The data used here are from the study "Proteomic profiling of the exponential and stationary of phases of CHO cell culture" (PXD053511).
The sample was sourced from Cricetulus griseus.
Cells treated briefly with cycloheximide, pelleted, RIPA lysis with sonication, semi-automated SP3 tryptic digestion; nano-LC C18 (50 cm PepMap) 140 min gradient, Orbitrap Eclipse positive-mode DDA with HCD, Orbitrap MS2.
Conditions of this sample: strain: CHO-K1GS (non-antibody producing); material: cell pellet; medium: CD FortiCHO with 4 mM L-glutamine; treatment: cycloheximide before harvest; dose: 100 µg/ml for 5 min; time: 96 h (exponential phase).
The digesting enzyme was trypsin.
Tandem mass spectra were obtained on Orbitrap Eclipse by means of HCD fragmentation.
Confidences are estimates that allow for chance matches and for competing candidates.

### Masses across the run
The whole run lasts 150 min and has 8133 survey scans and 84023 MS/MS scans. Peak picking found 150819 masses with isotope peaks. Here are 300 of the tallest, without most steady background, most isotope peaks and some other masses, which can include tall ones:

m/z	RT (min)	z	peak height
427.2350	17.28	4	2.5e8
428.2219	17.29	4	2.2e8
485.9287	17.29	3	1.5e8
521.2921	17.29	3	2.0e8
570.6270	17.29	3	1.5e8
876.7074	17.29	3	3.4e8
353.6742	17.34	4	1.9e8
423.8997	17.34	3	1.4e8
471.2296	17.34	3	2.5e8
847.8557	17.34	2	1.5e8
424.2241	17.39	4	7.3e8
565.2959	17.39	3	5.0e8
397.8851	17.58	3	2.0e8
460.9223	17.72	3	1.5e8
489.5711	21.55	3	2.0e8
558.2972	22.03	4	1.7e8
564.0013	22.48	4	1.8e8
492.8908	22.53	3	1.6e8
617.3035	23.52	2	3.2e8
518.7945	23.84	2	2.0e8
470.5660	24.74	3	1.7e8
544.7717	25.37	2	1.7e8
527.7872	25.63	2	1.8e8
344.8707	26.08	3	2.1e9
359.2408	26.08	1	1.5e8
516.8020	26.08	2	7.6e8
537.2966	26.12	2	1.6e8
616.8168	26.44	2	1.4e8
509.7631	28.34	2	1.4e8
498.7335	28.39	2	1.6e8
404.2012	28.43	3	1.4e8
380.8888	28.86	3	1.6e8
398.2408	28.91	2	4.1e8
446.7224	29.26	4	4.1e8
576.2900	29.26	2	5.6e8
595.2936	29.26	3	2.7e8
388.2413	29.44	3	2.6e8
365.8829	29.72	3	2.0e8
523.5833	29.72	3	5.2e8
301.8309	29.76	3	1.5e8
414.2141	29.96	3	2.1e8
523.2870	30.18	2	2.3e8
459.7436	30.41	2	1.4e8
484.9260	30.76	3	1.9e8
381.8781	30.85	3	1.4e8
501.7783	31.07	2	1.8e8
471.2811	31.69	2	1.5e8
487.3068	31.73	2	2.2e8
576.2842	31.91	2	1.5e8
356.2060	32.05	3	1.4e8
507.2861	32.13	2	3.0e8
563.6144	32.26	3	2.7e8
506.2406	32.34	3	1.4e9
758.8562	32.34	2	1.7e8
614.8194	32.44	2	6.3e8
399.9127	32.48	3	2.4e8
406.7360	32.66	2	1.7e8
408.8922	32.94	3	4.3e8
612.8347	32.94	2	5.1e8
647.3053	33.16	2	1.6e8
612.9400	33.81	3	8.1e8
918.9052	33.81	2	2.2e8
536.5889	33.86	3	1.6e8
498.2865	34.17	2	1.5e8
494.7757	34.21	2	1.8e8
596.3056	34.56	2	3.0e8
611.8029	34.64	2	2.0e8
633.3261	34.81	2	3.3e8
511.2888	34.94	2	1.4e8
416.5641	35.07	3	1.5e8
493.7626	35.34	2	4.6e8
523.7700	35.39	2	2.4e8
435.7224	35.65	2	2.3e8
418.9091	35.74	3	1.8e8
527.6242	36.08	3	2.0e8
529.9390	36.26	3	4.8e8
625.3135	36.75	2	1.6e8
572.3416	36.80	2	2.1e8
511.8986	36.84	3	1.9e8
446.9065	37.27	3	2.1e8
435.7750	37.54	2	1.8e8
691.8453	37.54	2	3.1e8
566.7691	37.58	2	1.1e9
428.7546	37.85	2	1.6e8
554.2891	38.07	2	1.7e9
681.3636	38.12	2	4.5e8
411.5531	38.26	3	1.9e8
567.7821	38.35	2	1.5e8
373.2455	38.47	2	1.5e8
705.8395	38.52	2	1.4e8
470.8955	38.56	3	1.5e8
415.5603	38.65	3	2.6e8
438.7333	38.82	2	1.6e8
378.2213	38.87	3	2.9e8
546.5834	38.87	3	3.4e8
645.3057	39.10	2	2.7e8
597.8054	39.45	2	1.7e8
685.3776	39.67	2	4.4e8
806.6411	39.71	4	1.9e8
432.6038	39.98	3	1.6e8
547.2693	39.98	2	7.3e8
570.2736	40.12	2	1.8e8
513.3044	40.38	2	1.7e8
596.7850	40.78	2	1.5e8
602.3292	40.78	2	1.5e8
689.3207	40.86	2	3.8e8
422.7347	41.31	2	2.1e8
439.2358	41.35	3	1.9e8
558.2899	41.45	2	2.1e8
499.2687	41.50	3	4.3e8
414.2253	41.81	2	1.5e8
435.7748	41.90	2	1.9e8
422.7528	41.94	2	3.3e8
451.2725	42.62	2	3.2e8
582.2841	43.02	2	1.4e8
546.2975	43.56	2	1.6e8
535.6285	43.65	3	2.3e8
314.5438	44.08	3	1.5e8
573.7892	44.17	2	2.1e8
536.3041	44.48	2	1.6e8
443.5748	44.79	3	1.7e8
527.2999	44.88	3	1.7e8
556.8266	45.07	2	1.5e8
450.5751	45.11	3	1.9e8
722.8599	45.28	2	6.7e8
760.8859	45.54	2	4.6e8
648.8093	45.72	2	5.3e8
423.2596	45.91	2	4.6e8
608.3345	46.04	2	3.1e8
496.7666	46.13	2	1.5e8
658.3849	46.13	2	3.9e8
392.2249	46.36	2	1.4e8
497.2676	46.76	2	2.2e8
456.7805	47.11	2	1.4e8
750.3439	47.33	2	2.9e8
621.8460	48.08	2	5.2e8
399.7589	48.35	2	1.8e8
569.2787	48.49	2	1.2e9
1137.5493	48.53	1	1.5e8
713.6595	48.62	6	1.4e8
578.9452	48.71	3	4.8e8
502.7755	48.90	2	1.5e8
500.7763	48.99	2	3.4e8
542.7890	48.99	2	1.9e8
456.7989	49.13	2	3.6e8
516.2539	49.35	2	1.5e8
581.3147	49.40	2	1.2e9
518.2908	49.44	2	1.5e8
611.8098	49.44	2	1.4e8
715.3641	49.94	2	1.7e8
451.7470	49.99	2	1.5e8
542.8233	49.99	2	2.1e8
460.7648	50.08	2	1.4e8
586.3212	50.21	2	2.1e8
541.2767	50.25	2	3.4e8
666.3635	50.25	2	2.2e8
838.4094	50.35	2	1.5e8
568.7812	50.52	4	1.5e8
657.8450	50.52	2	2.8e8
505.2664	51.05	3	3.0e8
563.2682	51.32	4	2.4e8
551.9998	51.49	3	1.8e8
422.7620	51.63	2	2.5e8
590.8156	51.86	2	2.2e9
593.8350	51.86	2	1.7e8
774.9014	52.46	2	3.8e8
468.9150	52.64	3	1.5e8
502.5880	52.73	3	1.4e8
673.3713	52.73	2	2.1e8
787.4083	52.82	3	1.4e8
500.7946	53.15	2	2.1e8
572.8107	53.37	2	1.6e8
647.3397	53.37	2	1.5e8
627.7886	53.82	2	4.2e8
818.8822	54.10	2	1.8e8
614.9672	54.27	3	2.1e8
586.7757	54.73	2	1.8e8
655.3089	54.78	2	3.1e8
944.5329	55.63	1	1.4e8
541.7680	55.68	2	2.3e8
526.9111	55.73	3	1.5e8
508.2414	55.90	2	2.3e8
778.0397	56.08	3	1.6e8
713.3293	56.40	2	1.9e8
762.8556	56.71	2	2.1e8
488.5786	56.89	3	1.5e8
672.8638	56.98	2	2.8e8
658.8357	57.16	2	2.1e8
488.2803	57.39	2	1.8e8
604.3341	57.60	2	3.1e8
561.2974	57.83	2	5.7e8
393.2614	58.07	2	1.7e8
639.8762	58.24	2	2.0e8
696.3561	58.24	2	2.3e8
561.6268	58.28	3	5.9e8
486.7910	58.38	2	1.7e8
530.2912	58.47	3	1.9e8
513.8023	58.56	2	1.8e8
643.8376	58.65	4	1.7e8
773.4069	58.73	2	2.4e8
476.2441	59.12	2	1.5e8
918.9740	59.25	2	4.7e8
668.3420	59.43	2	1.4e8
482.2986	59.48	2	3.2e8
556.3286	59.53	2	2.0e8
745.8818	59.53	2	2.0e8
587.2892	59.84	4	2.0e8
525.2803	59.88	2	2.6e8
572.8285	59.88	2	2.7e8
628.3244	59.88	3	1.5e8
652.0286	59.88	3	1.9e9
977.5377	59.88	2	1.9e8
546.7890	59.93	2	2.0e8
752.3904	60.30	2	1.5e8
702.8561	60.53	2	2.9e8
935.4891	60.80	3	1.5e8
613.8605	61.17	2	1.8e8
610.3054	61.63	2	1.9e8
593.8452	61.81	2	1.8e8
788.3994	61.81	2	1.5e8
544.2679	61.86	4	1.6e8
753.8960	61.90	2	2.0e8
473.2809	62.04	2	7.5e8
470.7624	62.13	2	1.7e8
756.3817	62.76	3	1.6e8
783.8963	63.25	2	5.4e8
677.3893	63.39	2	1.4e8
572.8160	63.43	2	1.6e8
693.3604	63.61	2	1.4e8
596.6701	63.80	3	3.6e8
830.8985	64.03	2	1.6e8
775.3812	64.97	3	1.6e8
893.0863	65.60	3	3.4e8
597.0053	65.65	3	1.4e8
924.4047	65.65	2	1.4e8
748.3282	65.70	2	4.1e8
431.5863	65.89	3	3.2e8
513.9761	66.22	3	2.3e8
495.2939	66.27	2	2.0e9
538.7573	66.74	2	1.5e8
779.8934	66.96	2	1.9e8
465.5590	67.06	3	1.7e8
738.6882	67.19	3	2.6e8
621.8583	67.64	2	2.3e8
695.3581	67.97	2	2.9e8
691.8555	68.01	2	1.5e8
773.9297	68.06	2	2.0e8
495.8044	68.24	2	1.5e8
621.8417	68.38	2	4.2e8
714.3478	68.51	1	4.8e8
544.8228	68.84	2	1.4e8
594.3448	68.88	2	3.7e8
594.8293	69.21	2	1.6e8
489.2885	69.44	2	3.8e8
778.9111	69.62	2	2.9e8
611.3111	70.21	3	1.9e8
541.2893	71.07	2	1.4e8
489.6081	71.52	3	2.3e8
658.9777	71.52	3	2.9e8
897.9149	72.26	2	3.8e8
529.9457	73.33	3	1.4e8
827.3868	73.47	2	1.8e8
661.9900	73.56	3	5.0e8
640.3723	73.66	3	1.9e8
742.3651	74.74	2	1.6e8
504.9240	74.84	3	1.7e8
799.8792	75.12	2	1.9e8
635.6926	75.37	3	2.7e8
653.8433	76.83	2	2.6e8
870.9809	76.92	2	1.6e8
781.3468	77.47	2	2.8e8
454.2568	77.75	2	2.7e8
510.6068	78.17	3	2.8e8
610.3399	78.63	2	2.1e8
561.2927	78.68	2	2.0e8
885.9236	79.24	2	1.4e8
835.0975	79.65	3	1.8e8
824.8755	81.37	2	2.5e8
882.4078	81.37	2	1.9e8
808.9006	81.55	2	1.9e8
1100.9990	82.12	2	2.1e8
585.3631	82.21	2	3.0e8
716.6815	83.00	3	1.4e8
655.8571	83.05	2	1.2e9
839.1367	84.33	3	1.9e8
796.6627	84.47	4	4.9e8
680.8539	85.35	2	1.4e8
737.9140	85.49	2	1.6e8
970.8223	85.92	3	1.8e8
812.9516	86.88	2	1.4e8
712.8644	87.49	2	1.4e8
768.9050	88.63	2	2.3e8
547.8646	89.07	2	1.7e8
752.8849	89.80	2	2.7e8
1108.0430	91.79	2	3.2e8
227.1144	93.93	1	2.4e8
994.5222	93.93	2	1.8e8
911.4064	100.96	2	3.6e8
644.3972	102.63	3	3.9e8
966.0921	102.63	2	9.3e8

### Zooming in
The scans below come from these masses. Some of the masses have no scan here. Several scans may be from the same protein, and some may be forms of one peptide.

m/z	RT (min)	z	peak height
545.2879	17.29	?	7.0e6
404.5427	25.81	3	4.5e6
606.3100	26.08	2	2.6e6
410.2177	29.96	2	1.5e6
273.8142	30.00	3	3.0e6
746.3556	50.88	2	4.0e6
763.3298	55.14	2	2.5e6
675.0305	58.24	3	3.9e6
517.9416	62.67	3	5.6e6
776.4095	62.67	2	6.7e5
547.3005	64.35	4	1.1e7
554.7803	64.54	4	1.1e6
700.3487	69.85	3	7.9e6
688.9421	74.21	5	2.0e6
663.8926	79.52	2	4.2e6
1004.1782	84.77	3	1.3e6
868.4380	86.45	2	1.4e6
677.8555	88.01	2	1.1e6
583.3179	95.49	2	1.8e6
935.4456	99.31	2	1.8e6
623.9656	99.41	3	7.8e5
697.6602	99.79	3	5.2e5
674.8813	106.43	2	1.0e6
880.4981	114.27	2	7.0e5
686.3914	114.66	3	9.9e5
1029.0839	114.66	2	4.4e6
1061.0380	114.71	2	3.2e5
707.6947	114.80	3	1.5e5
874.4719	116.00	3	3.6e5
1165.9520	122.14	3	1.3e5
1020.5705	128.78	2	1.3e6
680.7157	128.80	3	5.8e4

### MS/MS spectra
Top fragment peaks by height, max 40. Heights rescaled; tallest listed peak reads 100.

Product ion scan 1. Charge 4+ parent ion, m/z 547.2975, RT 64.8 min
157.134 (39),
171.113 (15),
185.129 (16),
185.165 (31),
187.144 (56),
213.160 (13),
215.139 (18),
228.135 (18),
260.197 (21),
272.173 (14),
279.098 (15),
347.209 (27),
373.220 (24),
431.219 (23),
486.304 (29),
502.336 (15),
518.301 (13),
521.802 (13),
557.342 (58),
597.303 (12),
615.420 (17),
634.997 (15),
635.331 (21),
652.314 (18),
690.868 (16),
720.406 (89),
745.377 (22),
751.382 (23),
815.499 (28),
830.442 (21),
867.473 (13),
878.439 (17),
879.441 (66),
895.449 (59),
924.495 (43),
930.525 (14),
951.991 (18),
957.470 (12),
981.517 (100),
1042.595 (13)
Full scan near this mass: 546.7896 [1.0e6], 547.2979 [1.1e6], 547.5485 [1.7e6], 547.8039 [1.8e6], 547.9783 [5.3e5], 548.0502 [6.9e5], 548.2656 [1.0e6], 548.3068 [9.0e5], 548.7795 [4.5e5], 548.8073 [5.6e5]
Annotation: 957.470: y8, 745.377: y13 2+, 895.449: y16 2+, 597.303: y16 3+, 951.991: y17 2+, 634.997: y17 3+, 185.129: b2, 157.134: a2, 635.331: y17 3+ isotope
Proposed peptide: ALVLN(deam)GKPGHLQFYSLQGDK, long shot, 35% or something else, likely, 65%
Protein: WD repeat-containing protein 75 (H671_2g7111, A0A061ID83), if the peptide is right

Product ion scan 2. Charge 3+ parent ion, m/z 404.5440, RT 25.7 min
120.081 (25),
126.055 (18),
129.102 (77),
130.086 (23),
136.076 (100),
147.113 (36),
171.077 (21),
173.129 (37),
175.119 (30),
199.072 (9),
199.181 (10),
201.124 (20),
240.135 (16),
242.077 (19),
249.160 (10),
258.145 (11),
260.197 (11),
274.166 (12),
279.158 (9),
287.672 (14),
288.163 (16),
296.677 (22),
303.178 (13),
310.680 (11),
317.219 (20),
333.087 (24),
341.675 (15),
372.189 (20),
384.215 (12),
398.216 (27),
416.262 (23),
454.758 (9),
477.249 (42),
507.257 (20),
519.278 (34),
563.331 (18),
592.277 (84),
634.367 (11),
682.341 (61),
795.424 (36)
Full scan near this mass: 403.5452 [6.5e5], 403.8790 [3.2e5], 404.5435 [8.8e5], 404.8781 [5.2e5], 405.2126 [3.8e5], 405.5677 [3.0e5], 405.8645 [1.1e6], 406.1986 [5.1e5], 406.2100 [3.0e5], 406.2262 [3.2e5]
Annotation: 147.113: y1, 260.197: y2, 317.219: y3, 477.249: y4, 592.277: y5, 507.257: b4, 129.102: y1-H2O, 130.086: y1-NH3, 333.087: internal DC(cam)G, 136.076: Imm-Y
Proposed peptide: YKNTLDC(cam)GLK, near certain, 98%
Protein: Tricarboxylate transport protein, mitochondrial (Slc25a1, A0A8C2N1N5)

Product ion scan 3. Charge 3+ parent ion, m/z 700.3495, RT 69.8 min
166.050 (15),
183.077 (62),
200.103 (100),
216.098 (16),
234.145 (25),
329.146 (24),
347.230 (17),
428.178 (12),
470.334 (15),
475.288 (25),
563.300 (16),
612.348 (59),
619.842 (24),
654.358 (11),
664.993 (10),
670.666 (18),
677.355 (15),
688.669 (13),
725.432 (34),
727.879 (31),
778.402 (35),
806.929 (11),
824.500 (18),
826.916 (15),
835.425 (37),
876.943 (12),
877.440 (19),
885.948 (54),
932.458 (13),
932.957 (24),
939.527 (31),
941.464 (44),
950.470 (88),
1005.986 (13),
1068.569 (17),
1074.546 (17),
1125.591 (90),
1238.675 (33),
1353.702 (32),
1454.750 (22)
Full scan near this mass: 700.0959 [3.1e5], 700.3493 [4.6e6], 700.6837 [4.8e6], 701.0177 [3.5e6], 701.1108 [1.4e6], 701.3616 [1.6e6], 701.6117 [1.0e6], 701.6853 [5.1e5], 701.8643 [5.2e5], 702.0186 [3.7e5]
Annotation: 234.145: y2, 347.230: y3, 475.288: y4, 612.348: y5, 725.432: y6, 824.500: y7, 939.527: y8, 1068.569: y9, 1125.591: y10, 563.300: y10 2+, 1238.675: y11, 619.842: y11 2+, 1353.702: y12, 677.355: y12 2+, 1454.750: y13, 727.879: y13 2+, 778.402: y14 2+, 835.425: y15 2+, 885.948: y16 2+, 950.470: y17 2+, 200.103: b2, 329.146: b3, 826.916: y15-NH3 2+, 876.943: y16-H2O 2+, 877.440: y16-NH3 2+, 941.464: y17-H2O 2+, 1005.986: y18-NH3 2+, 183.077: b2-NH3, 216.098: internal TN
Proposed peptide: AQETNTTDLGEDVIHQLSK, near certain, 99%
Protein: WD repeat-containing protein 75 (H671_2g7111, A0A061ID83)

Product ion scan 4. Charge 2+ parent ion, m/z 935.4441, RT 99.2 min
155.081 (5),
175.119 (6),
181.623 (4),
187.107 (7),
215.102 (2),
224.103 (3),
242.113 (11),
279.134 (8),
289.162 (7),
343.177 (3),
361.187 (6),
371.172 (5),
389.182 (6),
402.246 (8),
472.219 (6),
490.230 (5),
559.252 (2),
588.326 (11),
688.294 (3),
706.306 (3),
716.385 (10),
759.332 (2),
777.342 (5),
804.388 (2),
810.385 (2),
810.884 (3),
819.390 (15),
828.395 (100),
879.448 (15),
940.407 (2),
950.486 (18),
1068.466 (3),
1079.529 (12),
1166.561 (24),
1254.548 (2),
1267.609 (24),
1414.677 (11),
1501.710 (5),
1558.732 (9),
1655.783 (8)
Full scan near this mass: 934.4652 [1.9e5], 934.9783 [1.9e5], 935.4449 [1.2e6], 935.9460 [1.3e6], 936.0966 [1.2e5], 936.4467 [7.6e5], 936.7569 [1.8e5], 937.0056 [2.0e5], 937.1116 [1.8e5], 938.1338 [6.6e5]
Annotation: 175.119: y1, 289.162: y2, 402.246: y3, 588.326: y4, 716.385: y5, 879.448: y6, 950.486: y7, 1079.529: y8, 1166.561: y9, 1267.609: y10, 1414.677: y11, 1501.710: y12, 1558.732: y13, 1655.783: y14, 828.395: y14 2+, 215.102: b2, 819.390: y14-H2O 2+, 187.107: a2, 155.081: internal PG, 224.103: internal PGS-H2O, 242.113: internal PGS, 389.182: internal PGSF, 490.230: internal PGSFT
Proposed peptide: DVPGSFTSEAYQWLNR, near certain, 99%
Protein: WD repeat-containing protein 75 (H671_2g7111, A0A061ID83)

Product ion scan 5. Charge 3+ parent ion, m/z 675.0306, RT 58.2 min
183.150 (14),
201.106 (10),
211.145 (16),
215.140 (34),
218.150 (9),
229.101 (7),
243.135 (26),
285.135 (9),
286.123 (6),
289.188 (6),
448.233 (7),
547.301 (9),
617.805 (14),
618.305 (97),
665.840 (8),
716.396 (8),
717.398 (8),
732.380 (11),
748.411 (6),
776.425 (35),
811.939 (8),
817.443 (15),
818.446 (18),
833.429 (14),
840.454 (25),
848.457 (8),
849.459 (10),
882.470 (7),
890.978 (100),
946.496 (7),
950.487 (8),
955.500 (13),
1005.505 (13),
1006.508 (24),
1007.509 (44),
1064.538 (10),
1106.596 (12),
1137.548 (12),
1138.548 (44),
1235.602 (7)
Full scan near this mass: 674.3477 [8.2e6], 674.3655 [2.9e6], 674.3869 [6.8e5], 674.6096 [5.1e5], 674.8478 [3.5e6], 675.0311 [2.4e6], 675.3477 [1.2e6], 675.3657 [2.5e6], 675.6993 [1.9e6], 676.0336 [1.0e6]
Annotation: 448.233: y3, 547.301: y4, 732.380: y6, 833.429: y7, 776.425: y14 2+, 811.939: y15 2+, 840.454: y16 2+, 890.978: y17 2+, 955.500: y18 2+, 243.135: b2, 882.470: y17-NH3 2+, 946.496: y18-H2O 2+, 215.140: a2
Proposed peptide: LETGAPRPPATVTNAVSWR, near certain, 99%
Protein: AP-1 complex subunit mu-1-like protein (H671_1g1642, A0A061IMF9)
Looks chimeric with: LPMGMTAENLAAK (2+), giving 211.145: b2, 218.150: y2, 289.188: y3, 716.396: y7, 817.443: y8, 1005.505: y10

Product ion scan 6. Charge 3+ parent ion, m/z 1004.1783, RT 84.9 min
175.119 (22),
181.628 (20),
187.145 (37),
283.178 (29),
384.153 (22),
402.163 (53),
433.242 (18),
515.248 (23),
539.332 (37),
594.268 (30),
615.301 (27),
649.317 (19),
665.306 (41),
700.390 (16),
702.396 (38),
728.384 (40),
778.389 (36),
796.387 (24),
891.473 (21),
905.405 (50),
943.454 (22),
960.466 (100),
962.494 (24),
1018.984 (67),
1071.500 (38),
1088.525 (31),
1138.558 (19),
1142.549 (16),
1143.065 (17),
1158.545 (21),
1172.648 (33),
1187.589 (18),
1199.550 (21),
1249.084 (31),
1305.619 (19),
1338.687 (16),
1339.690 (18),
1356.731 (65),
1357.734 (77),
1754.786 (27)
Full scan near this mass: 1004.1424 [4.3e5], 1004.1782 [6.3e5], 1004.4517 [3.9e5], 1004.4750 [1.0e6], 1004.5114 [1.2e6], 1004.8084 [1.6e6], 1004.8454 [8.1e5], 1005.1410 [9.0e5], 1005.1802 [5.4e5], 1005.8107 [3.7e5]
Annotation: 960.466: y9, 1088.525: y10, 1187.589: y11, 615.301: b6, 728.384: b7, 1138.558: b11, 1338.687: b13, 1071.500: y10-NH3, 700.390: a7, 1339.690: b13 isotope
Proposed peptide: LGLESDIPEPSISPVTSTVQPTSTSDQPK, very likely, 90%
Protein: WW domain-binding protein 4 (H671_1g3622, A0A061IJV5)
Looks chimeric with: SGDAAIVDM(ox)VPGKPMC(cam)VESFSDYPPLGR (3+), giving 175.119: y1, 402.163: b5, 515.248: b6, 539.332: y5, 702.396: y6, 1754.786: y15

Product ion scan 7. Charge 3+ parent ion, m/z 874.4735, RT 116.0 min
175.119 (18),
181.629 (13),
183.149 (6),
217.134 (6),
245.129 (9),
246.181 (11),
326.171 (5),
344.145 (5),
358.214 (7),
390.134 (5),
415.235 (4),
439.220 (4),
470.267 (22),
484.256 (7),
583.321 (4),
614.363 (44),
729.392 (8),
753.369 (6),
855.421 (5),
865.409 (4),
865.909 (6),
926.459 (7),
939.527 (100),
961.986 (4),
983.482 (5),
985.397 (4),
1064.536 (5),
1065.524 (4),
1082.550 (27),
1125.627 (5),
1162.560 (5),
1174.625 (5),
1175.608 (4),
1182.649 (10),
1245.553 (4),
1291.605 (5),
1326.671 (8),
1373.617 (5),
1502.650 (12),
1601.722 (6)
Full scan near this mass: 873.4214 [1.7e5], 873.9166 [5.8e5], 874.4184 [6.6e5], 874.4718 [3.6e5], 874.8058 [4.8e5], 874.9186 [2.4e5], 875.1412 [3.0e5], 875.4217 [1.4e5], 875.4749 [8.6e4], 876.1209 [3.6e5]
Annotation: 175.119: y1, 614.363: y5, 729.392: y6, 939.527: y8, 470.267: y8 2+, 1125.627: y10, 1182.649: y11, 855.421: b9, 926.459: b10, 983.482: b11, 1082.550: b12, 1326.671: b14, 1064.536: b12-H2O, 1065.524: b12-NH3, 217.134: internal PF-CO, 245.129: internal PF, 326.171: internal PLD, 358.214: internal PFL, 415.235: internal PFLG
Proposed peptide: GGGEELAQLAGVPFLGSVPLDPQLTR, very likely, 90%
Protein: Cytosolic Fe-S cluster assembly factor NUBP2 (NUBP2, A0A8C2N5J4)

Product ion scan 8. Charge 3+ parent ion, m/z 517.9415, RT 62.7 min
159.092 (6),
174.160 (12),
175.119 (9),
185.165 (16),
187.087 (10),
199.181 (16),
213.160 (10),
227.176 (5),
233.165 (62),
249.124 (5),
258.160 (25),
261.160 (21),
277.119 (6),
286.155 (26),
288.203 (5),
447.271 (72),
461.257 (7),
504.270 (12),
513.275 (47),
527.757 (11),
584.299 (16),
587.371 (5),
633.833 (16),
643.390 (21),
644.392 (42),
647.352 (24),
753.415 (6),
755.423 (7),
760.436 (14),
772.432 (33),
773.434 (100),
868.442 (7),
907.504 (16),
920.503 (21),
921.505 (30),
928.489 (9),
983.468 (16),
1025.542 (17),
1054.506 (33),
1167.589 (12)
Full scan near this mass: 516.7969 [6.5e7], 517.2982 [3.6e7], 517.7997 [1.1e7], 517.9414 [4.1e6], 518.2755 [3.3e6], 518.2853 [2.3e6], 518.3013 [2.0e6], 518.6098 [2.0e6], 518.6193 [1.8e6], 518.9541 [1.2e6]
Annotation: 753.415: y6, 868.442: y7, 983.468: y8, 1054.506: y9, 527.757: y9 2+, 1167.589: y10, 584.299: y10 2+, 633.833: y11 2+, 286.155: b2, 258.160: a2, 159.092: Imm-W
Proposed peptide: VWVLADDSDIYKK, near certain, 99%
Protein: WD repeat-containing protein 75 (H671_2g7111, A0A061ID83)

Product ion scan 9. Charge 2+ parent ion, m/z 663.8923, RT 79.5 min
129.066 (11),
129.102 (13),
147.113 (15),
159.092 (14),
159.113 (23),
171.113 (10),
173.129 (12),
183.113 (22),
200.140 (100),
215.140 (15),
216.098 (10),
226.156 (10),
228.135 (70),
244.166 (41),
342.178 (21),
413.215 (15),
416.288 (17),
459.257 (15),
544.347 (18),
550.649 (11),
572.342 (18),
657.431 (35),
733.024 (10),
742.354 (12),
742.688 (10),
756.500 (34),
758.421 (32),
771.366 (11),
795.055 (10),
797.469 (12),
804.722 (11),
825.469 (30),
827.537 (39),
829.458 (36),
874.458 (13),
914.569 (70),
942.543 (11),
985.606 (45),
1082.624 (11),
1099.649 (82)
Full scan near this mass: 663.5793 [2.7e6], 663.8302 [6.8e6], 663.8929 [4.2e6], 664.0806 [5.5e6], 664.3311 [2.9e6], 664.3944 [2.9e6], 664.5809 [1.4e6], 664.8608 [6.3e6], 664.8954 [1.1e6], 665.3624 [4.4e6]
Annotation: 147.113: y1, 416.288: y4, 544.347: y5, 657.431: y6, 756.500: y7, 827.537: y8, 914.569: y9, 985.606: y10, 1099.649: y11, 228.135: b2, 342.178: b3, 413.215: b4, 129.102: y1-H2O, 1082.624: y11-NH3, 200.140: a2, 171.113: internal AV
Proposed peptide: NLNASAVIQGLVK, near certain, 99%
Protein: WD repeat-containing protein 75 (H671_2g7111, A0A061ID83)

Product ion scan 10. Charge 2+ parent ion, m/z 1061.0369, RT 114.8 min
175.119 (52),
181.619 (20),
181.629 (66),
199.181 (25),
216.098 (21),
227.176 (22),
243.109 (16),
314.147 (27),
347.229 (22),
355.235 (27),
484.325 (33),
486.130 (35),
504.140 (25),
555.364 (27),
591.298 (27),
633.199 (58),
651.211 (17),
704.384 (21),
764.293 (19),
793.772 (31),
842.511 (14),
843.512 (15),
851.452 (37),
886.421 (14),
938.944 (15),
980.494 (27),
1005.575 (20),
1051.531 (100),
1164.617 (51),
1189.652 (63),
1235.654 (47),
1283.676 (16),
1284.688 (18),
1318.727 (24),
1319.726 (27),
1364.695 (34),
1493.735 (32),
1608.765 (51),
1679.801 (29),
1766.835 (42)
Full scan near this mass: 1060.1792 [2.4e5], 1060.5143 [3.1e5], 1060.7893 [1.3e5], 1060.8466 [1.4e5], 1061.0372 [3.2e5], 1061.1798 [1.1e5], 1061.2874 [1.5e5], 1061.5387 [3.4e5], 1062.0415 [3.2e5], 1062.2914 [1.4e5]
Annotation: 347.229: y3, 591.298: y5, 704.384: y6, 851.452: y7, 980.494: y8, 1051.531: y9, 1164.617: y10, 1235.654: y11, 1364.695: y12, 1493.735: y13, 1608.765: y14, 1679.801: y15, 1766.835: y16, 227.176: b2, 355.235: b3, 886.421: b8, 938.944: y17-H2O 2+, 199.181: a2, 216.098: internal QS
Proposed peptide: LLQSADEEAIAEFLDESLK, near certain, 99%
Protein: WW domain-binding protein 4 (H671_1g3622, A0A061IJV5)
Looks chimeric with: NQAFIEMNTEEAANTMVNYYTSVAPVLR (3+), giving 175.119: y1, 243.109: b2, 314.147: b3, 484.325: y4, 555.364: y5, 842.511: y8, 1005.575: y9

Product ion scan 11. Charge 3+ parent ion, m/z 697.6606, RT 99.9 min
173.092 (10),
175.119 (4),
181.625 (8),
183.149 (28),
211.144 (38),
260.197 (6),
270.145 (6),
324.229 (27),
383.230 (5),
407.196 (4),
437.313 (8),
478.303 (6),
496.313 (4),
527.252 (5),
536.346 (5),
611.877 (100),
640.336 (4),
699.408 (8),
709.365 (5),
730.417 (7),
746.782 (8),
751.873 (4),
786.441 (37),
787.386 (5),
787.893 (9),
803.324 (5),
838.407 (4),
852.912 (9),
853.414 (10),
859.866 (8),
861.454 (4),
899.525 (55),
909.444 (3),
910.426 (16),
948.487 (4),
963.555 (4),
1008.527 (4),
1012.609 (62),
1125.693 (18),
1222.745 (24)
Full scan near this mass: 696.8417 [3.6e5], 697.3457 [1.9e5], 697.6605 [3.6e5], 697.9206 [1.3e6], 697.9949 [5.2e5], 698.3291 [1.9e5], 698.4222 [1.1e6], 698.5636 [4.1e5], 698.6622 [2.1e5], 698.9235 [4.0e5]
Annotation: 407.196: y3, 730.417: y6, 861.454: y7, 1008.527: y8, 751.873: y12 2+, 787.386: y13 2+, 852.912: y14 2+, 910.426: y15 2+, 787.893: y13 2+ isotope, 853.414: y14 2+ isotope
Proposed peptide: GDVDMAEVEHFMPILMEK, very likely, 90%
Protein: AP-1 complex subunit mu-1-like protein (H671_1g1642, A0A061IMF9)
Looks chimeric with: TAPLLLSYYLIK (2+), giving 173.092: b2, 260.197: y2, 270.145: b3, 383.230: b4, 496.313: b5, 536.346: y4, 699.408: y5, 786.441: y6, 899.525: y7, 1012.609: y8, 1125.693: y9, 1222.745: y10

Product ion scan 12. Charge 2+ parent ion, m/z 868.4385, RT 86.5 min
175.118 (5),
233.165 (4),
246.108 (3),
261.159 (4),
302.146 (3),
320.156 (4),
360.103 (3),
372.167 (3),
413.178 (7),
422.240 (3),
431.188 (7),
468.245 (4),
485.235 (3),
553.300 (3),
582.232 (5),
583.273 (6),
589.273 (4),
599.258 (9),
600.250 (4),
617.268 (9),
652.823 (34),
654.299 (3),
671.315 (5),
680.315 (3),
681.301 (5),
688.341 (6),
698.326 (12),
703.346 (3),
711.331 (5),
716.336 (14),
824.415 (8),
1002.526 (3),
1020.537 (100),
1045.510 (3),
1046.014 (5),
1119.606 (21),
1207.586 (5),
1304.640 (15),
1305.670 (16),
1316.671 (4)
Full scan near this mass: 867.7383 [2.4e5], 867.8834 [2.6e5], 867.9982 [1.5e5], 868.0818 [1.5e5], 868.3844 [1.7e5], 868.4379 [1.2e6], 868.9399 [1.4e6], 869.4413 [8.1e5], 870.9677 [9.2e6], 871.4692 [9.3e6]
Annotation: 468.245: y4, 583.273: y5, 711.331: y6, 824.415: y7, 1020.537: y9, 1119.606: y10, 246.108: b3, 431.188: b5, 617.268: b6, 716.336: b7, 1002.526: y9-H2O, 413.178: b5-H2O, 599.258: b6-H2O, 698.326: b7-H2O, 589.273: a6, 688.341: a7, 372.167: internal GQW, 553.300: internal PVLQD
Proposed peptide: SGTGQWVPVLQDFSSK, near certain, 99%
Protein: Integrin alpha FG-GAP repeat containing 1 (Itfg1, A0A8C2MBH0)

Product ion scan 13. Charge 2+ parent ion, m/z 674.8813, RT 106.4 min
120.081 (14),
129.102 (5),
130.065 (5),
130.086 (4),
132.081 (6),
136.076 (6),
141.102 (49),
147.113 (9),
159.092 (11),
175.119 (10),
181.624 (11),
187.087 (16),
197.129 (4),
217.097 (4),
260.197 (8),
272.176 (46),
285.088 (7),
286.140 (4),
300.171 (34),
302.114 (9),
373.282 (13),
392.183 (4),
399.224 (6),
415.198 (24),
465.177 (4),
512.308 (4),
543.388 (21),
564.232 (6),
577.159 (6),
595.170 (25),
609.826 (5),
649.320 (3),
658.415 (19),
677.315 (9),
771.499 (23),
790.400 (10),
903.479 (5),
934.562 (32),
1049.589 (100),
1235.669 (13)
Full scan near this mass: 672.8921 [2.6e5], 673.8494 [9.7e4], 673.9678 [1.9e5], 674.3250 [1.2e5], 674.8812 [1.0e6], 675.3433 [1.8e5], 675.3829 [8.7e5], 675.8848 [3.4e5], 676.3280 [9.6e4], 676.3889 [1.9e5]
Annotation: 147.113: y1, 260.197: y2, 373.282: y3, 543.388: y5, 658.415: y6, 771.499: y7, 934.562: y8, 1049.589: y9, 1235.669: y10, 300.171: b2, 415.198: b3, 129.102: y1-H2O, 130.086: y1-NH3, 609.826: y10-NH3 2+, 272.176: a2, 286.140: internal LDG, 302.114: internal WD, 392.183: internal DYL, 399.224: internal LDGI, 465.177: internal WDY, 136.076: Imm-Y, 159.092: Imm-W
Proposed peptide: LWDYLDGILIK, near certain, 99%
Protein: WD repeat-containing protein 75 (H671_2g7111, A0A061ID83)

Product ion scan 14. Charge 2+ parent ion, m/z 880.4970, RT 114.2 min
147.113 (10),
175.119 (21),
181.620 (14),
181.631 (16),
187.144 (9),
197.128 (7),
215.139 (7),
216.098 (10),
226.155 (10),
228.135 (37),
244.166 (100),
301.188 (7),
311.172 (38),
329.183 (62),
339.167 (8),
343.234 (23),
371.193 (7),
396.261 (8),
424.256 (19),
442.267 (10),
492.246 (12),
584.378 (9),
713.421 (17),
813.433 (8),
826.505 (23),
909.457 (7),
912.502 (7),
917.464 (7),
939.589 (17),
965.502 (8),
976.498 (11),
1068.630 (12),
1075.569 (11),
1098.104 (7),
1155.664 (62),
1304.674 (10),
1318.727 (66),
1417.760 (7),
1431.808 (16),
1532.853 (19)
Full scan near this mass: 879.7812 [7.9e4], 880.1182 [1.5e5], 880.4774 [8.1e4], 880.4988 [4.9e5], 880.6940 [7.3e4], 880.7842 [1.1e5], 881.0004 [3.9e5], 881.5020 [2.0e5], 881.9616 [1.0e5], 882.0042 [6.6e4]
Annotation: 147.113: y1, 244.166: y2, 343.234: y3, 584.378: y5, 713.421: y6, 826.505: y7, 939.589: y8, 1068.630: y9, 1155.664: y10, 1318.727: y11, 1431.808: y12, 1532.853: y13, 228.135: b2, 329.183: b3, 442.267: b4, 1304.674: b11, 1417.760: b12, 226.155: y2-H2O, 311.172: b3-H2O, 424.256: b4-H2O, 917.464: b8-NH3, 301.188: a3, 187.144: internal TL-CO, 197.128: internal VP, 215.139: internal TL, 216.098: internal NT, 371.193: internal LEQ, 492.246: internal NTLY
Proposed peptide: INTLYSELLEQLVPK, near certain, 99%
Protein: WW domain-binding protein 4 (H671_1g3622, A0A061IJV5)

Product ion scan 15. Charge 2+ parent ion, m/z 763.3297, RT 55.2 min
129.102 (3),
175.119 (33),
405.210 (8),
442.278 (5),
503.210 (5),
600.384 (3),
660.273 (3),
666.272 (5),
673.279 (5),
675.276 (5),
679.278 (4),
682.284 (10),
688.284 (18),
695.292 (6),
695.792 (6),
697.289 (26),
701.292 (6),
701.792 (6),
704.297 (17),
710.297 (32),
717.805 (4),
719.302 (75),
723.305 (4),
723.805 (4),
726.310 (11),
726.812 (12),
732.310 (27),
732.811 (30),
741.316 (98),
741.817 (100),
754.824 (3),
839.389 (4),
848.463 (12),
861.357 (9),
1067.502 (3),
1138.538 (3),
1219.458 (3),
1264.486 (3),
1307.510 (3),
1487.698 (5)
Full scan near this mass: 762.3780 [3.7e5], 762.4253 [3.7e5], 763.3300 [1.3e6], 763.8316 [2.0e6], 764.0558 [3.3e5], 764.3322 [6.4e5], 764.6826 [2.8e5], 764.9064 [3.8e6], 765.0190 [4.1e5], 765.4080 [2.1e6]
Annotation: no ion series assigned
Proposed peptide: none found

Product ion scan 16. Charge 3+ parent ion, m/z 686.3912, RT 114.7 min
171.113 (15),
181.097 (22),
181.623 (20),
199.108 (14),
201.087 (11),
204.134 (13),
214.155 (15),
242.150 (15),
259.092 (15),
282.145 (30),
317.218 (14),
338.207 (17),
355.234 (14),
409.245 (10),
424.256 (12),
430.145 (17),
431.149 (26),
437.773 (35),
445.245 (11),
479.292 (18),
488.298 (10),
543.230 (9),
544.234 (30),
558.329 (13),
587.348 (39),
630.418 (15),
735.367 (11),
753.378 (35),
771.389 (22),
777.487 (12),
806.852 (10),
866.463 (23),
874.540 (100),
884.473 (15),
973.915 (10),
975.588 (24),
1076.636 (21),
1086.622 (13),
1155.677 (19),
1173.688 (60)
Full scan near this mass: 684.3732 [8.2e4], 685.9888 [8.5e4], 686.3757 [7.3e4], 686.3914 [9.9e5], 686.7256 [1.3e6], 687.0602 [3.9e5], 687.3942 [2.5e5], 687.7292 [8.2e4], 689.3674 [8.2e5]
Annotation: 204.134: y2, 317.218: y3, 630.418: y6, 777.487: y7, 874.540: y8, 437.773: y8 2+, 975.588: y9, 488.298: y9 2+, 1076.636: y10, 1173.688: y11, 587.348: y11 2+, 242.150: b2, 355.234: b3, 771.389: b7, 884.473: b8, 479.292: y9-H2O 2+, 1155.677: y11-H2O, 338.207: b3-NH3, 409.245: b4-NH3, 753.378: b7-H2O, 866.463: b8-H2O, 214.155: a2, 171.113: internal LG, 181.097: internal PT-H2O, 199.108: internal PT, 201.087: internal AE, 259.092: internal EE, 445.245: internal PFSL, 558.329: internal PFSLI
Proposed peptide: QLLAEESLPTTPFSLILGK, near certain, 99%
Protein: WD repeat-containing protein 75 (H671_2g7111, A0A061ID83)

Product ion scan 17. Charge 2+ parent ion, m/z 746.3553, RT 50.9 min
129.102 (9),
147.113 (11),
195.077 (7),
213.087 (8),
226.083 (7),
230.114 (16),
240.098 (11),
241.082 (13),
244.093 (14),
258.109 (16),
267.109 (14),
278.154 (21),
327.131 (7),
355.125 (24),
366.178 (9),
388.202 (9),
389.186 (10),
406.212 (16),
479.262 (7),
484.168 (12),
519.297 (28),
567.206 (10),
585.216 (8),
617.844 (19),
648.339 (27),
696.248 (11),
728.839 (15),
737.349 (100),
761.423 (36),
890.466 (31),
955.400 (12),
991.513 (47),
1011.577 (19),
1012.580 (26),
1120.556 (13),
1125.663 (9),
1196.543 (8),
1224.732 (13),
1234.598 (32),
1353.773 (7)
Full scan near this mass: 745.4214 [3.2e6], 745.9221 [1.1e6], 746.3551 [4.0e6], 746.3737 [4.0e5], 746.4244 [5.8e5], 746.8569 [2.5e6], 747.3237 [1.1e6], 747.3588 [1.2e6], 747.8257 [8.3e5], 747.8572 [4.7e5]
Annotation: 147.113: y1, 278.154: y2, 406.212: y3, 519.297: y4, 648.339: y5, 761.423: y6, 890.466: y7, 991.513: y8, 1120.556: y9, 1234.598: y10, 258.109: b2, 129.102: y1-H2O, 388.202: y3-H2O, 389.186: y3-NH3, 240.098: b2-H2O, 241.082: b2-NH3, 355.125: b3-NH3, 484.168: b4-NH3, 585.216: b5-NH3, 955.400: b8-H2O, 1196.543: b10-H2O, 230.114: a2, 737.349: precursor-H2O 2+, 226.083: internal EN-H2O, 244.093: internal EN
Proposed peptide: QENETELELQMK, near certain, 99%
Protein: WD repeat-containing protein 75 (H671_2g7111, A0A061ID83)

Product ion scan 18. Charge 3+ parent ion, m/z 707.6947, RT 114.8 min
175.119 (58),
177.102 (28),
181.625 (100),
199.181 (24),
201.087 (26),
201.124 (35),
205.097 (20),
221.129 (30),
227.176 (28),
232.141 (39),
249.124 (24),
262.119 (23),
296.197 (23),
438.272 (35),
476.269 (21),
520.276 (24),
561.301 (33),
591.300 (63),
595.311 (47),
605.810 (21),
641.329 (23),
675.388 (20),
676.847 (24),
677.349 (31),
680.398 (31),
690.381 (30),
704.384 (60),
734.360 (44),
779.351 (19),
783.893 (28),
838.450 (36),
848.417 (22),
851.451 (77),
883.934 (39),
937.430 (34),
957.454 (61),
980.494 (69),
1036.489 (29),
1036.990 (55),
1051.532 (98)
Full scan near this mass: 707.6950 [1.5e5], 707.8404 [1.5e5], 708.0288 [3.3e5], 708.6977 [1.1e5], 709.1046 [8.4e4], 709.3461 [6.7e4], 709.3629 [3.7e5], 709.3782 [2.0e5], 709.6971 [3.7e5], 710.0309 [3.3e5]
Same neutral mass as scan 10, in a different charge state and at about the same time. Recurring here: that scan's b2, y5, y6, y7, y8 and y9.
Annotation: 476.269: y4, 591.300: y5, 704.384: y6, 851.451: y7, 980.494: y8, 1051.532: y9, 227.176: b2, 957.454: b9, 199.181: a2
Proposed peptide: LLQSADEEAIAEFLDESLK, near certain, 99%
Protein: WW domain-binding protein 4 (H671_1g3622, A0A061IJV5)

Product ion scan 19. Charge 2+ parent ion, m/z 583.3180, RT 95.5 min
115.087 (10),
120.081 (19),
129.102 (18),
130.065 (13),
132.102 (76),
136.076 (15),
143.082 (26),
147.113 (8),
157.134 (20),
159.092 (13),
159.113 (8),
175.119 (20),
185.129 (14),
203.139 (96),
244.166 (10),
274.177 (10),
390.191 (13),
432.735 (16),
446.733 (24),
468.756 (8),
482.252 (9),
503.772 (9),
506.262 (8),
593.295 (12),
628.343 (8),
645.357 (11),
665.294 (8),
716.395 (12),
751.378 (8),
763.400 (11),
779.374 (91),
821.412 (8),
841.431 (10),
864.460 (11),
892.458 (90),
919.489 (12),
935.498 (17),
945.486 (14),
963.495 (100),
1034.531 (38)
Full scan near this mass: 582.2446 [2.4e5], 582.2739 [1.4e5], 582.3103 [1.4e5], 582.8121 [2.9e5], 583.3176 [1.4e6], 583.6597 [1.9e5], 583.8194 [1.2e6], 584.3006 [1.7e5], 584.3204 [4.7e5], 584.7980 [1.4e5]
Annotation: 132.102: y1, 203.139: y2, 274.177: y3, 506.262: b4, 593.295: b5, 779.374: b6, 390.191: b6 2+, 892.458: b7, 446.733: b7 2+, 963.495: b8, 482.252: b8 2+, 1034.531: b9, 185.129: y2-H2O, 945.486: b8-H2O, 751.378: a6, 864.460: a7, 935.498: a8, 115.087: internal AA-CO, 143.082: internal AA, 136.076: Imm-Y, 159.092: Imm-W
Proposed peptide: KVDYSWLAAL, near certain, 99%
Protein: WD repeat-containing protein 75 (H671_2g7111, A0A061ID83)

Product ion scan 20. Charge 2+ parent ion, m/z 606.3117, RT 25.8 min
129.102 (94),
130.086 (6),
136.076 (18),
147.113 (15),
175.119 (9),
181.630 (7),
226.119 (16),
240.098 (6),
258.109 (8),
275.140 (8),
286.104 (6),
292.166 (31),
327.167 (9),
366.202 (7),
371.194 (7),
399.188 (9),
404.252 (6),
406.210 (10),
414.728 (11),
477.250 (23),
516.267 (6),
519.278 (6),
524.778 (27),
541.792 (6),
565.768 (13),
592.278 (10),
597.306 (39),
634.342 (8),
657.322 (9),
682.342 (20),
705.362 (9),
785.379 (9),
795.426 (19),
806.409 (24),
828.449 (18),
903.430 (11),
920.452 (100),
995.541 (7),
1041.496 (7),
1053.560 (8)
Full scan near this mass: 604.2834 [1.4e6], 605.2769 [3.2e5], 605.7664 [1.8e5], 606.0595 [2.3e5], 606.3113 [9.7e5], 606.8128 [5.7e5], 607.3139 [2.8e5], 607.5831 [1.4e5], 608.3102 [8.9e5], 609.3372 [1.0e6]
The same neutral mass as scan 2, at another charge and at about the same time. Recurring here: that scan's y1, y4 and y5.
Annotation: 147.113: y1, 477.250: y4, 592.278: y5, 705.362: y6, 806.409: y7, 920.452: y8, 524.778: y9 2+, 292.166: b2, 406.210: b3, 129.102: y1-H2O, 130.086: y1-NH3, 903.430: y8-NH3, 516.267: y9-NH3 2+, 275.140: b2-NH3, 597.306: precursor-H2O 2+, 136.076: Imm-Y
Proposed peptide: YKNTLDC(cam)GLK, near certain, 99%
Protein: Tricarboxylate transport protein, mitochondrial (Slc25a1, A0A8C2N1N5)
Looks chimeric with: LREEEQQQPQTPQPPPQPHR (4+), giving 175.119: y1, 634.342: y5, 657.322: b5, 785.379: b6, 828.449: y7, 1041.496: b8, 1053.560: y9

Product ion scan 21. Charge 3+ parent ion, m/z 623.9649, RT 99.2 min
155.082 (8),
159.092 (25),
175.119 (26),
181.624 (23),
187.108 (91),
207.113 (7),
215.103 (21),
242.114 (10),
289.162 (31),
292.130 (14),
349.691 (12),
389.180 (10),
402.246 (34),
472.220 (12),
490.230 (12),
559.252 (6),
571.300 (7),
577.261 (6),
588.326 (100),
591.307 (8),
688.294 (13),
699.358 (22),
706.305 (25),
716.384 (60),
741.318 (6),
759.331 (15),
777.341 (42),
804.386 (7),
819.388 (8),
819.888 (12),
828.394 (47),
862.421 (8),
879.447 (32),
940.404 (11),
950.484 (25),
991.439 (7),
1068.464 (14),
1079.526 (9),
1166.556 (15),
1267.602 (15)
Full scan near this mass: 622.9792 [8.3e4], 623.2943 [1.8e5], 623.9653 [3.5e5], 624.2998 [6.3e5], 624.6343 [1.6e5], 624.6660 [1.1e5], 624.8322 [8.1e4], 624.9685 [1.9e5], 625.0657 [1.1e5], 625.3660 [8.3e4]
The same neutral mass as scan 4, at another charge and at about the same time. Recurring here: scan 4's y4, y5, y6, y7, y8, y9, y10 and y14 2+.
Annotation: 175.119: y1, 289.162: y2, 402.246: y3, 588.326: y4, 716.384: y5, 879.447: y6, 950.484: y7, 1079.526: y8, 1166.556: y9, 1267.602: y10, 828.394: y14 2+, 215.103: b2, 991.439: b10, 571.300: y4-NH3, 699.358: y5-NH3, 862.421: y6-NH3, 819.388: y14-H2O 2+, 819.888: y14-NH3 2+, 187.108: a2, 155.082: internal PG, 242.114: internal PGS, 292.130: internal YQ, 389.180: internal PGSF, 490.230: internal PGSFT, 577.261: internal PGSFTS, 159.092: Imm-W
Proposed peptide: DVPGSFTSEAYQWLNR, near certain, 99%
Protein: WD repeat-containing protein 75 (H671_2g7111, A0A061ID83)

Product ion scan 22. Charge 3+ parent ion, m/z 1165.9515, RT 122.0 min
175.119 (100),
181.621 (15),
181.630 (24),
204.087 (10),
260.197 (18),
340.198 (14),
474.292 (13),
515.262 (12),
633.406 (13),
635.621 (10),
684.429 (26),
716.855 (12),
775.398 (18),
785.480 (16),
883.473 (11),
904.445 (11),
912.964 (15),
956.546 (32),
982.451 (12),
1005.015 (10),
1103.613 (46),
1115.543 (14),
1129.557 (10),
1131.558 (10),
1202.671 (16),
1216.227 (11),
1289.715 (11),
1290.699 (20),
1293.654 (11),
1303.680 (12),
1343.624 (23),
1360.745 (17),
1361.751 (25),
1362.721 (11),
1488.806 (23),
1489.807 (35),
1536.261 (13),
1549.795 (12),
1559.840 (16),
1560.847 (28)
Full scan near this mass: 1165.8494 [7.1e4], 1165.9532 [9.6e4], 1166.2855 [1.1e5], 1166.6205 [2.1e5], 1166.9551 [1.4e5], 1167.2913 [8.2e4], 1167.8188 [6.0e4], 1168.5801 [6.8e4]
Annotation: 260.197: y2, 474.292: y4, 684.429: y6, 785.480: y7, 956.546: y9, 1103.613: y10, 1202.671: y11, 1289.715: y12, 1360.745: y13, 1488.806: y15, 1559.840: y16, 982.451: b9, 716.855: b14-NH3 2+, 340.198: internal PNK, 1361.751: y13 isotope, 1489.807: y15 isotope, 1560.847: y16 isotope
Proposed peptide: GENPNKPMNPLVTGVFGAIAGAASVFGNTPLDVIK, very likely, 90%
Protein: Tricarboxylate transport protein, mitochondrial (Slc25a1, A0A8C2N1N5)

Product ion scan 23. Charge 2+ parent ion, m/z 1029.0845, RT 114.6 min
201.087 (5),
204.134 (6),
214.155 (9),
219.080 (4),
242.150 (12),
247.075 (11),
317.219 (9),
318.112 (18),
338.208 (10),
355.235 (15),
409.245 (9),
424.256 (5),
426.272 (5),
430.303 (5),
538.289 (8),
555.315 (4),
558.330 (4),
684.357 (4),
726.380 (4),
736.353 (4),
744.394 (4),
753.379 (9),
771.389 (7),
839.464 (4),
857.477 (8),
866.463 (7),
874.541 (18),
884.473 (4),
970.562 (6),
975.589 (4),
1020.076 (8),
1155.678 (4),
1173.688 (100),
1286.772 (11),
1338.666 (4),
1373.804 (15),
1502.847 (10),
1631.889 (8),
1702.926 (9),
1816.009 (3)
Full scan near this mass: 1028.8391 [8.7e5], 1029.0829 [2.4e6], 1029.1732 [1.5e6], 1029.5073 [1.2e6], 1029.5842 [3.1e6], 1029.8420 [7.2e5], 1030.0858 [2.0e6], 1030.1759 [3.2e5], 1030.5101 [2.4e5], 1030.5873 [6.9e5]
The same neutral mass as scan 16, at another charge and at about the same time. Recurring here: scan 16's b3, b7, b8, y2, y3, y8, y9 and y11.
Annotation: 204.134: y2, 317.219: y3, 430.303: y4, 874.541: y8, 975.589: y9, 1173.688: y11, 1286.772: y12, 1373.804: y13, 1502.847: y14, 1631.889: y15, 1702.926: y16, 1816.009: y17, 242.150: b2, 355.235: b3, 426.272: b4, 555.315: b5, 684.357: b6, 771.389: b7, 884.473: b8, 1155.678: y11-H2O, 338.208: b3-NH3, 409.245: b4-NH3, 538.289: b5-NH3, 753.379: b7-H2O, 866.463: b8-H2O, 214.155: a2, 1020.076: precursor-H2O 2+, 201.087: internal AE, 558.330: internal PFSLI
Proposed peptide: QLLAEESLPTTPFSLILGK, near certain, 99%
Protein: WD repeat-containing protein 75 (H671_2g7111, A0A061ID83)

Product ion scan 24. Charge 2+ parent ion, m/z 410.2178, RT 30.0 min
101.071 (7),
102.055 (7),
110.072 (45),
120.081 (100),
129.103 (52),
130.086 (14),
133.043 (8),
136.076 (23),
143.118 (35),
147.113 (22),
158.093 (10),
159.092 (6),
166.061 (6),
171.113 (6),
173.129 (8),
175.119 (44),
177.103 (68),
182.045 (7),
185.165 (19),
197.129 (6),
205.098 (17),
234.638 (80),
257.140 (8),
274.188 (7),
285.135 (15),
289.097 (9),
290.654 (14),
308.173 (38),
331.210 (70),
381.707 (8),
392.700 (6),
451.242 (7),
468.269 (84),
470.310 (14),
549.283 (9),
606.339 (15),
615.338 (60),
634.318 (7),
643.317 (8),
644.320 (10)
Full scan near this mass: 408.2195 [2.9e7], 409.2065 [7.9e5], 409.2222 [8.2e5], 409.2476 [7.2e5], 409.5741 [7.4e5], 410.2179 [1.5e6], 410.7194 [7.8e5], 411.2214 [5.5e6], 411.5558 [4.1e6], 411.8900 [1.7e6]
Annotation: 175.119: y1, 274.188: y2, 331.210: y3, 468.269: y4, 234.638: y4 2+, 615.338: y5, 308.173: y5 2+, 381.707: y6 2+, 205.098: b2, 158.093: y1-NH3, 451.242: y4-NH3, 177.103: a2, 257.140: internal FH-CO, 285.135: internal FH, 110.072: Imm-H, 120.081: Imm-F
Proposed peptide: GFFHGVR, near certain, 99%
Protein: Tricarboxylate transport protein, mitochondrial (Slc25a1, A0A8C2N1N5)

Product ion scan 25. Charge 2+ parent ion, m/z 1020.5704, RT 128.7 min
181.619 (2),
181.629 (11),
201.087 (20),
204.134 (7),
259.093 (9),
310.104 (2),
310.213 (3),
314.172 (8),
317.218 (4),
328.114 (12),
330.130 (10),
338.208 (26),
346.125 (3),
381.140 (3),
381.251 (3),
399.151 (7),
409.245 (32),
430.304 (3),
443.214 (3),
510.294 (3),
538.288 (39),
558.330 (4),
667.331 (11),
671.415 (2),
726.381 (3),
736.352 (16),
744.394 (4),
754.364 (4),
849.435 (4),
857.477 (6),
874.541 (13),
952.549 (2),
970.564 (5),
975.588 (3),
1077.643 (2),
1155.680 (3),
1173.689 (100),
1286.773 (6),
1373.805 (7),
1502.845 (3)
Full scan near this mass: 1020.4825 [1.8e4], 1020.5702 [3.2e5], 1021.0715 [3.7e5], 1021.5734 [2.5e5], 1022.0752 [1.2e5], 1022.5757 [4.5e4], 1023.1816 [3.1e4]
Compared with scan 16, the neutral mass is about 17.03 Da lighter. The peaks in common include scan 16's y2, y3, y8, y9 and y11. Moved by the same mass: scan 16's b3 to 338.208, b7 to 754.364.
Annotation: 204.134: y2, 317.218: y3, 430.304: y4, 874.541: y8, 975.588: y9, 1173.689: y11, 1286.773: y12, 1373.805: y13, 1502.845: y14, 338.208: b3, 409.245: b4, 538.288: b5, 667.331: b6, 754.364: b7, 1155.680: y11-H2O, 736.352: b7-H2O, 849.435: b8-H2O, 310.213: a3, 381.251: a4, 510.294: a5, 201.087: internal AE, 259.093: internal EE, 314.172: internal LAE, 328.114: internal EES-H2O, 330.130: internal AEE, 346.125: internal EES, 443.214: internal LAEE, 558.330: internal PFSLI, 671.415: internal PFSLIL
Proposed peptide: (pyro)-QLLAEESLPTTPFSLILGK, near certain, 99%
Protein: WD repeat-containing protein 75 (H671_2g7111, A0A061ID83)

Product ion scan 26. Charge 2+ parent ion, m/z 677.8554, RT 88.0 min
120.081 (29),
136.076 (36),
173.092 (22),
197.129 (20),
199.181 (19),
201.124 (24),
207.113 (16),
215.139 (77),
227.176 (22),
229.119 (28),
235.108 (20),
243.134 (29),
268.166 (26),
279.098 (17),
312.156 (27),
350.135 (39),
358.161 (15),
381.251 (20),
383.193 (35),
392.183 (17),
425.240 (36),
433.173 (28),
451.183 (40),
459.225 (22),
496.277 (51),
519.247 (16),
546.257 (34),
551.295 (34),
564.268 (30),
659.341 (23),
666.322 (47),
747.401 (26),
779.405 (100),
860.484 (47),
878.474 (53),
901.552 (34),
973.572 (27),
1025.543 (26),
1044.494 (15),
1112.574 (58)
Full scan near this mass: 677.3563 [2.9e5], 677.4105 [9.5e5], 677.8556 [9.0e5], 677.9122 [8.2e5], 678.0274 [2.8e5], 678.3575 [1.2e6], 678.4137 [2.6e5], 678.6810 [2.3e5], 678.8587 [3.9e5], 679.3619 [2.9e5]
Annotation: 551.295: y4, 666.322: y5, 779.405: y6, 878.474: y7, 1025.543: y8, 1112.574: y9, 243.134: b2, 312.156: b3-H2O, 459.225: b4-H2O, 215.139: a2, 201.124: internal LS, 207.113: internal SF-CO, 229.119: internal LD, 235.108: internal SF, 279.098: internal DY, 392.183: internal LDY, 120.081: Imm-F, 136.076: Imm-Y
Proposed peptide: ELSFVLDYVNR, near certain, 99%
Protein: WD repeat-containing protein 75 (H671_2g7111, A0A061ID83)
Looks chimeric with: LGPLLLDSSLAVR (2+), giving 268.166: b3, 381.251: b4, 747.401: y7, 860.484: y8, 973.572: y9

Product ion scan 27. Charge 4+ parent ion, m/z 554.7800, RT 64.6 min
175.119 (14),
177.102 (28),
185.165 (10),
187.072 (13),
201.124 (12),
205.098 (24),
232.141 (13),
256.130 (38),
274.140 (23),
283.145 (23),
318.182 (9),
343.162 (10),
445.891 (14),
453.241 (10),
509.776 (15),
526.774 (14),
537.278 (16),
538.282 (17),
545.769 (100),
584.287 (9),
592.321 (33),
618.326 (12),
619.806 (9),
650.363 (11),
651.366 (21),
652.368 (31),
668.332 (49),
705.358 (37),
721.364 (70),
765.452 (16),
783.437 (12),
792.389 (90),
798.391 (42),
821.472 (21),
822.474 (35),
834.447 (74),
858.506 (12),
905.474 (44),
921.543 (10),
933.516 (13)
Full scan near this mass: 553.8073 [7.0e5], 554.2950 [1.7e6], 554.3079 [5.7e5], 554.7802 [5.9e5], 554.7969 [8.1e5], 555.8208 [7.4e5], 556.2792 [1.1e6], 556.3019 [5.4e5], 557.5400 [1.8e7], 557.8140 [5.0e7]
Annotation: 175.119: y1, 526.774: y10 2+, 584.287: y11 2+, 619.806: y12 2+, 668.332: y13 2+, 445.891: y13 3+
Proposed peptide: FELLNYTPADYGGLHHAAAR, very likely, 90%
Protein: WW domain-binding protein 4 (H671_1g3622, A0A061IJV5)
Looks chimeric with: SSVLENFVGR (2+), giving 232.141: y2, 274.140: b3, 592.321: y5, 721.364: y6, 834.447: y7, 933.516: y8

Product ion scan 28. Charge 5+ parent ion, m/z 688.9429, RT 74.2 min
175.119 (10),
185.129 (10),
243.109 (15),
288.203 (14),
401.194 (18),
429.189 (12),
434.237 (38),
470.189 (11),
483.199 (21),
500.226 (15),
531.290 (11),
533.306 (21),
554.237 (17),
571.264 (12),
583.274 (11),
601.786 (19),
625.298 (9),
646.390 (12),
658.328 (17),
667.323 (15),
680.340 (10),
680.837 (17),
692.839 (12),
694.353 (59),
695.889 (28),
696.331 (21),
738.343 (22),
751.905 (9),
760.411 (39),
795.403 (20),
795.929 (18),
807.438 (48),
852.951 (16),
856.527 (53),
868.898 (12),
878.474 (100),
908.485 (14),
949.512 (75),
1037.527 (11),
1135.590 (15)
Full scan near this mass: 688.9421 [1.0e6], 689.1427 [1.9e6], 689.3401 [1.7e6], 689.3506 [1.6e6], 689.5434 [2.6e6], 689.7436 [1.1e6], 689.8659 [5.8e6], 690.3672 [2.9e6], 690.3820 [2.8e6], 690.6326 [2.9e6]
Annotation: 175.119: y1, 434.237: y4, 533.306: y5, 646.390: y6, 856.527: y8, 695.889: y12 2+, 760.411: y13 2+, 795.929: y14 2+, 852.951: y15 2+, 185.129: b2, 601.786: b11 2+, 658.328: b12 2+, 738.343: b13 2+, 868.898: b15 2+
Proposed peptide: IAMPHDDHITALC(cam)FNNAENYEKPILVTASR, very likely, 90%
Protein: WD repeat-containing protein 75 (H671_2g7111, A0A061ID83)
Looks chimeric with: AGNWAAIYQDIR (2+), giving 243.109: b3, 288.203: y2, 429.189: b4, 500.226: b5, 531.290: y4, 571.264: b6, 694.353: y5, 807.438: y6, 878.474: y7, 949.512: y8, 1135.590: y9

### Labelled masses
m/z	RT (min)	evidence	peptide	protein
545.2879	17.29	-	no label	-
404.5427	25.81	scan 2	YKNTLDC(cam)GLK	Slc25a1
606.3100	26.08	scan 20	YKNTLDC(cam)GLK	Slc25a1
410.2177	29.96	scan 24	GFFHGVR	Slc25a1
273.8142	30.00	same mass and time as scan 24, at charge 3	GFFHGVR	Slc25a1
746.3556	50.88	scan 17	QENETELELQMK	WD repeat-containing protein 75 (A0A061ID83)
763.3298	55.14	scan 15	no label	-
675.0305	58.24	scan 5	LETGAPRPPATVTNAVSWR	AP-1 complex subunit mu-1-like protein (A0A061IMF9)
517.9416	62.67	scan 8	VWVLADDSDIYKK	WD repeat-containing protein 75 (A0A061ID83)
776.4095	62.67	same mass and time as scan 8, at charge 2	VWVLADDSDIYKK	WD repeat-containing protein 75 (A0A061ID83)
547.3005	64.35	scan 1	ALVLN(deam)GKPGHLQFYSLQGDK (only a guess)	WD repeat-containing protein 75 (A0A061ID83), if the peptide is right
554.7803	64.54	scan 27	FELLNYTPADYGGLHHAAAR	WW domain-binding protein 4 (A0A061IJV5)
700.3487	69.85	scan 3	AQETNTTDLGEDVIHQLSK	WD repeat-containing protein 75 (A0A061ID83)
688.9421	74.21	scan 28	IAMPHDDHITALC(cam)FNNAENYEKPILVTASR	WD repeat-containing protein 75 (A0A061ID83)
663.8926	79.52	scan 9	NLNASAVIQGLVK	WD repeat-containing protein 75 (A0A061ID83)
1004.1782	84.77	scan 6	LGLESDIPEPSISPVTSTVQPTSTSDQPK	WW domain-binding protein 4 (A0A061IJV5)
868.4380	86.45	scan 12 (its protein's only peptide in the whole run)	SGTGQWVPVLQDFSSK	Itfg1 (rests on one peptide)
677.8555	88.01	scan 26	ELSFVLDYVNR	WD repeat-containing protein 75 (A0A061ID83)
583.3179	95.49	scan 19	KVDYSWLAAL	WD repeat-containing protein 75 (A0A061ID83)
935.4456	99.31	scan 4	DVPGSFTSEAYQWLNR	WD repeat-containing protein 75 (A0A061ID83)
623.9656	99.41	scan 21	DVPGSFTSEAYQWLNR	WD repeat-containing protein 75 (A0A061ID83)
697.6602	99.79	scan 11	GDVDMAEVEHFMPILMEK	AP-1 complex subunit mu-1-like protein (A0A061IMF9)
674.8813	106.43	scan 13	LWDYLDGILIK	WD repeat-containing protein 75 (A0A061ID83)
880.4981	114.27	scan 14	INTLYSELLEQLVPK	WW domain-binding protein 4 (A0A061IJV5)
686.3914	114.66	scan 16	QLLAEESLPTTPFSLILGK	WD repeat-containing protein 75 (A0A061ID83)
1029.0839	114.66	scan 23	QLLAEESLPTTPFSLILGK	WD repeat-containing protein 75 (A0A061ID83)
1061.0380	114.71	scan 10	LLQSADEEAIAEFLDESLK	WW domain-binding protein 4 (A0A061IJV5)
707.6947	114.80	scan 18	LLQSADEEAIAEFLDESLK	WW domain-binding protein 4 (A0A061IJV5)
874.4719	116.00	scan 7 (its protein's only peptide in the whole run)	GGGEELAQLAGVPFLGSVPLDPQLTR	NUBP2 (rests on one peptide)
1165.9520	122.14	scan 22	GENPNKPMNPLVTGVFGAIAGAASVFGNTPLDVIK	Slc25a1
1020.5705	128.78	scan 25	(pyro)-QLLAEESLPTTPFSLILGK	WD repeat-containing protein 75 (A0A061ID83)
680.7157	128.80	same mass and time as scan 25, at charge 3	(pyro)-QLLAEESLPTTPFSLILGK	WD repeat-containing protein 75 (A0A061ID83)

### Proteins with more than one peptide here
- Scans 2, 20, 22 and 24: 3 peptides of Tricarboxylate transport protein, mitochondrial (Slc25a1, A0A8C2N1N5). These scans cover residues 163-169, 211-245 and 256-265 of its 311 residues.
- Scans 3, 4, 8, 9, 13, 16, 17, 19, 21, 23, 25, 26 and 28: 10 peptides of WD repeat-containing protein 75 (H671_2g7111, A0A061ID83). These scans cover residues 83-93, 145-155, 319-331, 408-419, 436-465, 471-483, 643-658, 688-706, 797-815 and 826-835 of its 835 residues. Scan 1 may belong here too.
- Scans 5 and 11: 2 peptides of AP-1 complex subunit mu-1-like protein (H671_1g1642, A0A061IMF9). These scans cover residues 23-40 and 142-160 of its 499 residues.
- Scans 6, 10, 14, 18 and 27: 4 peptides of WW domain-binding protein 4 (H671_1g3622, A0A061IJV5). These scans cover residues 103-131, 556-570, 615-634 and 817-835 of its 838 residues.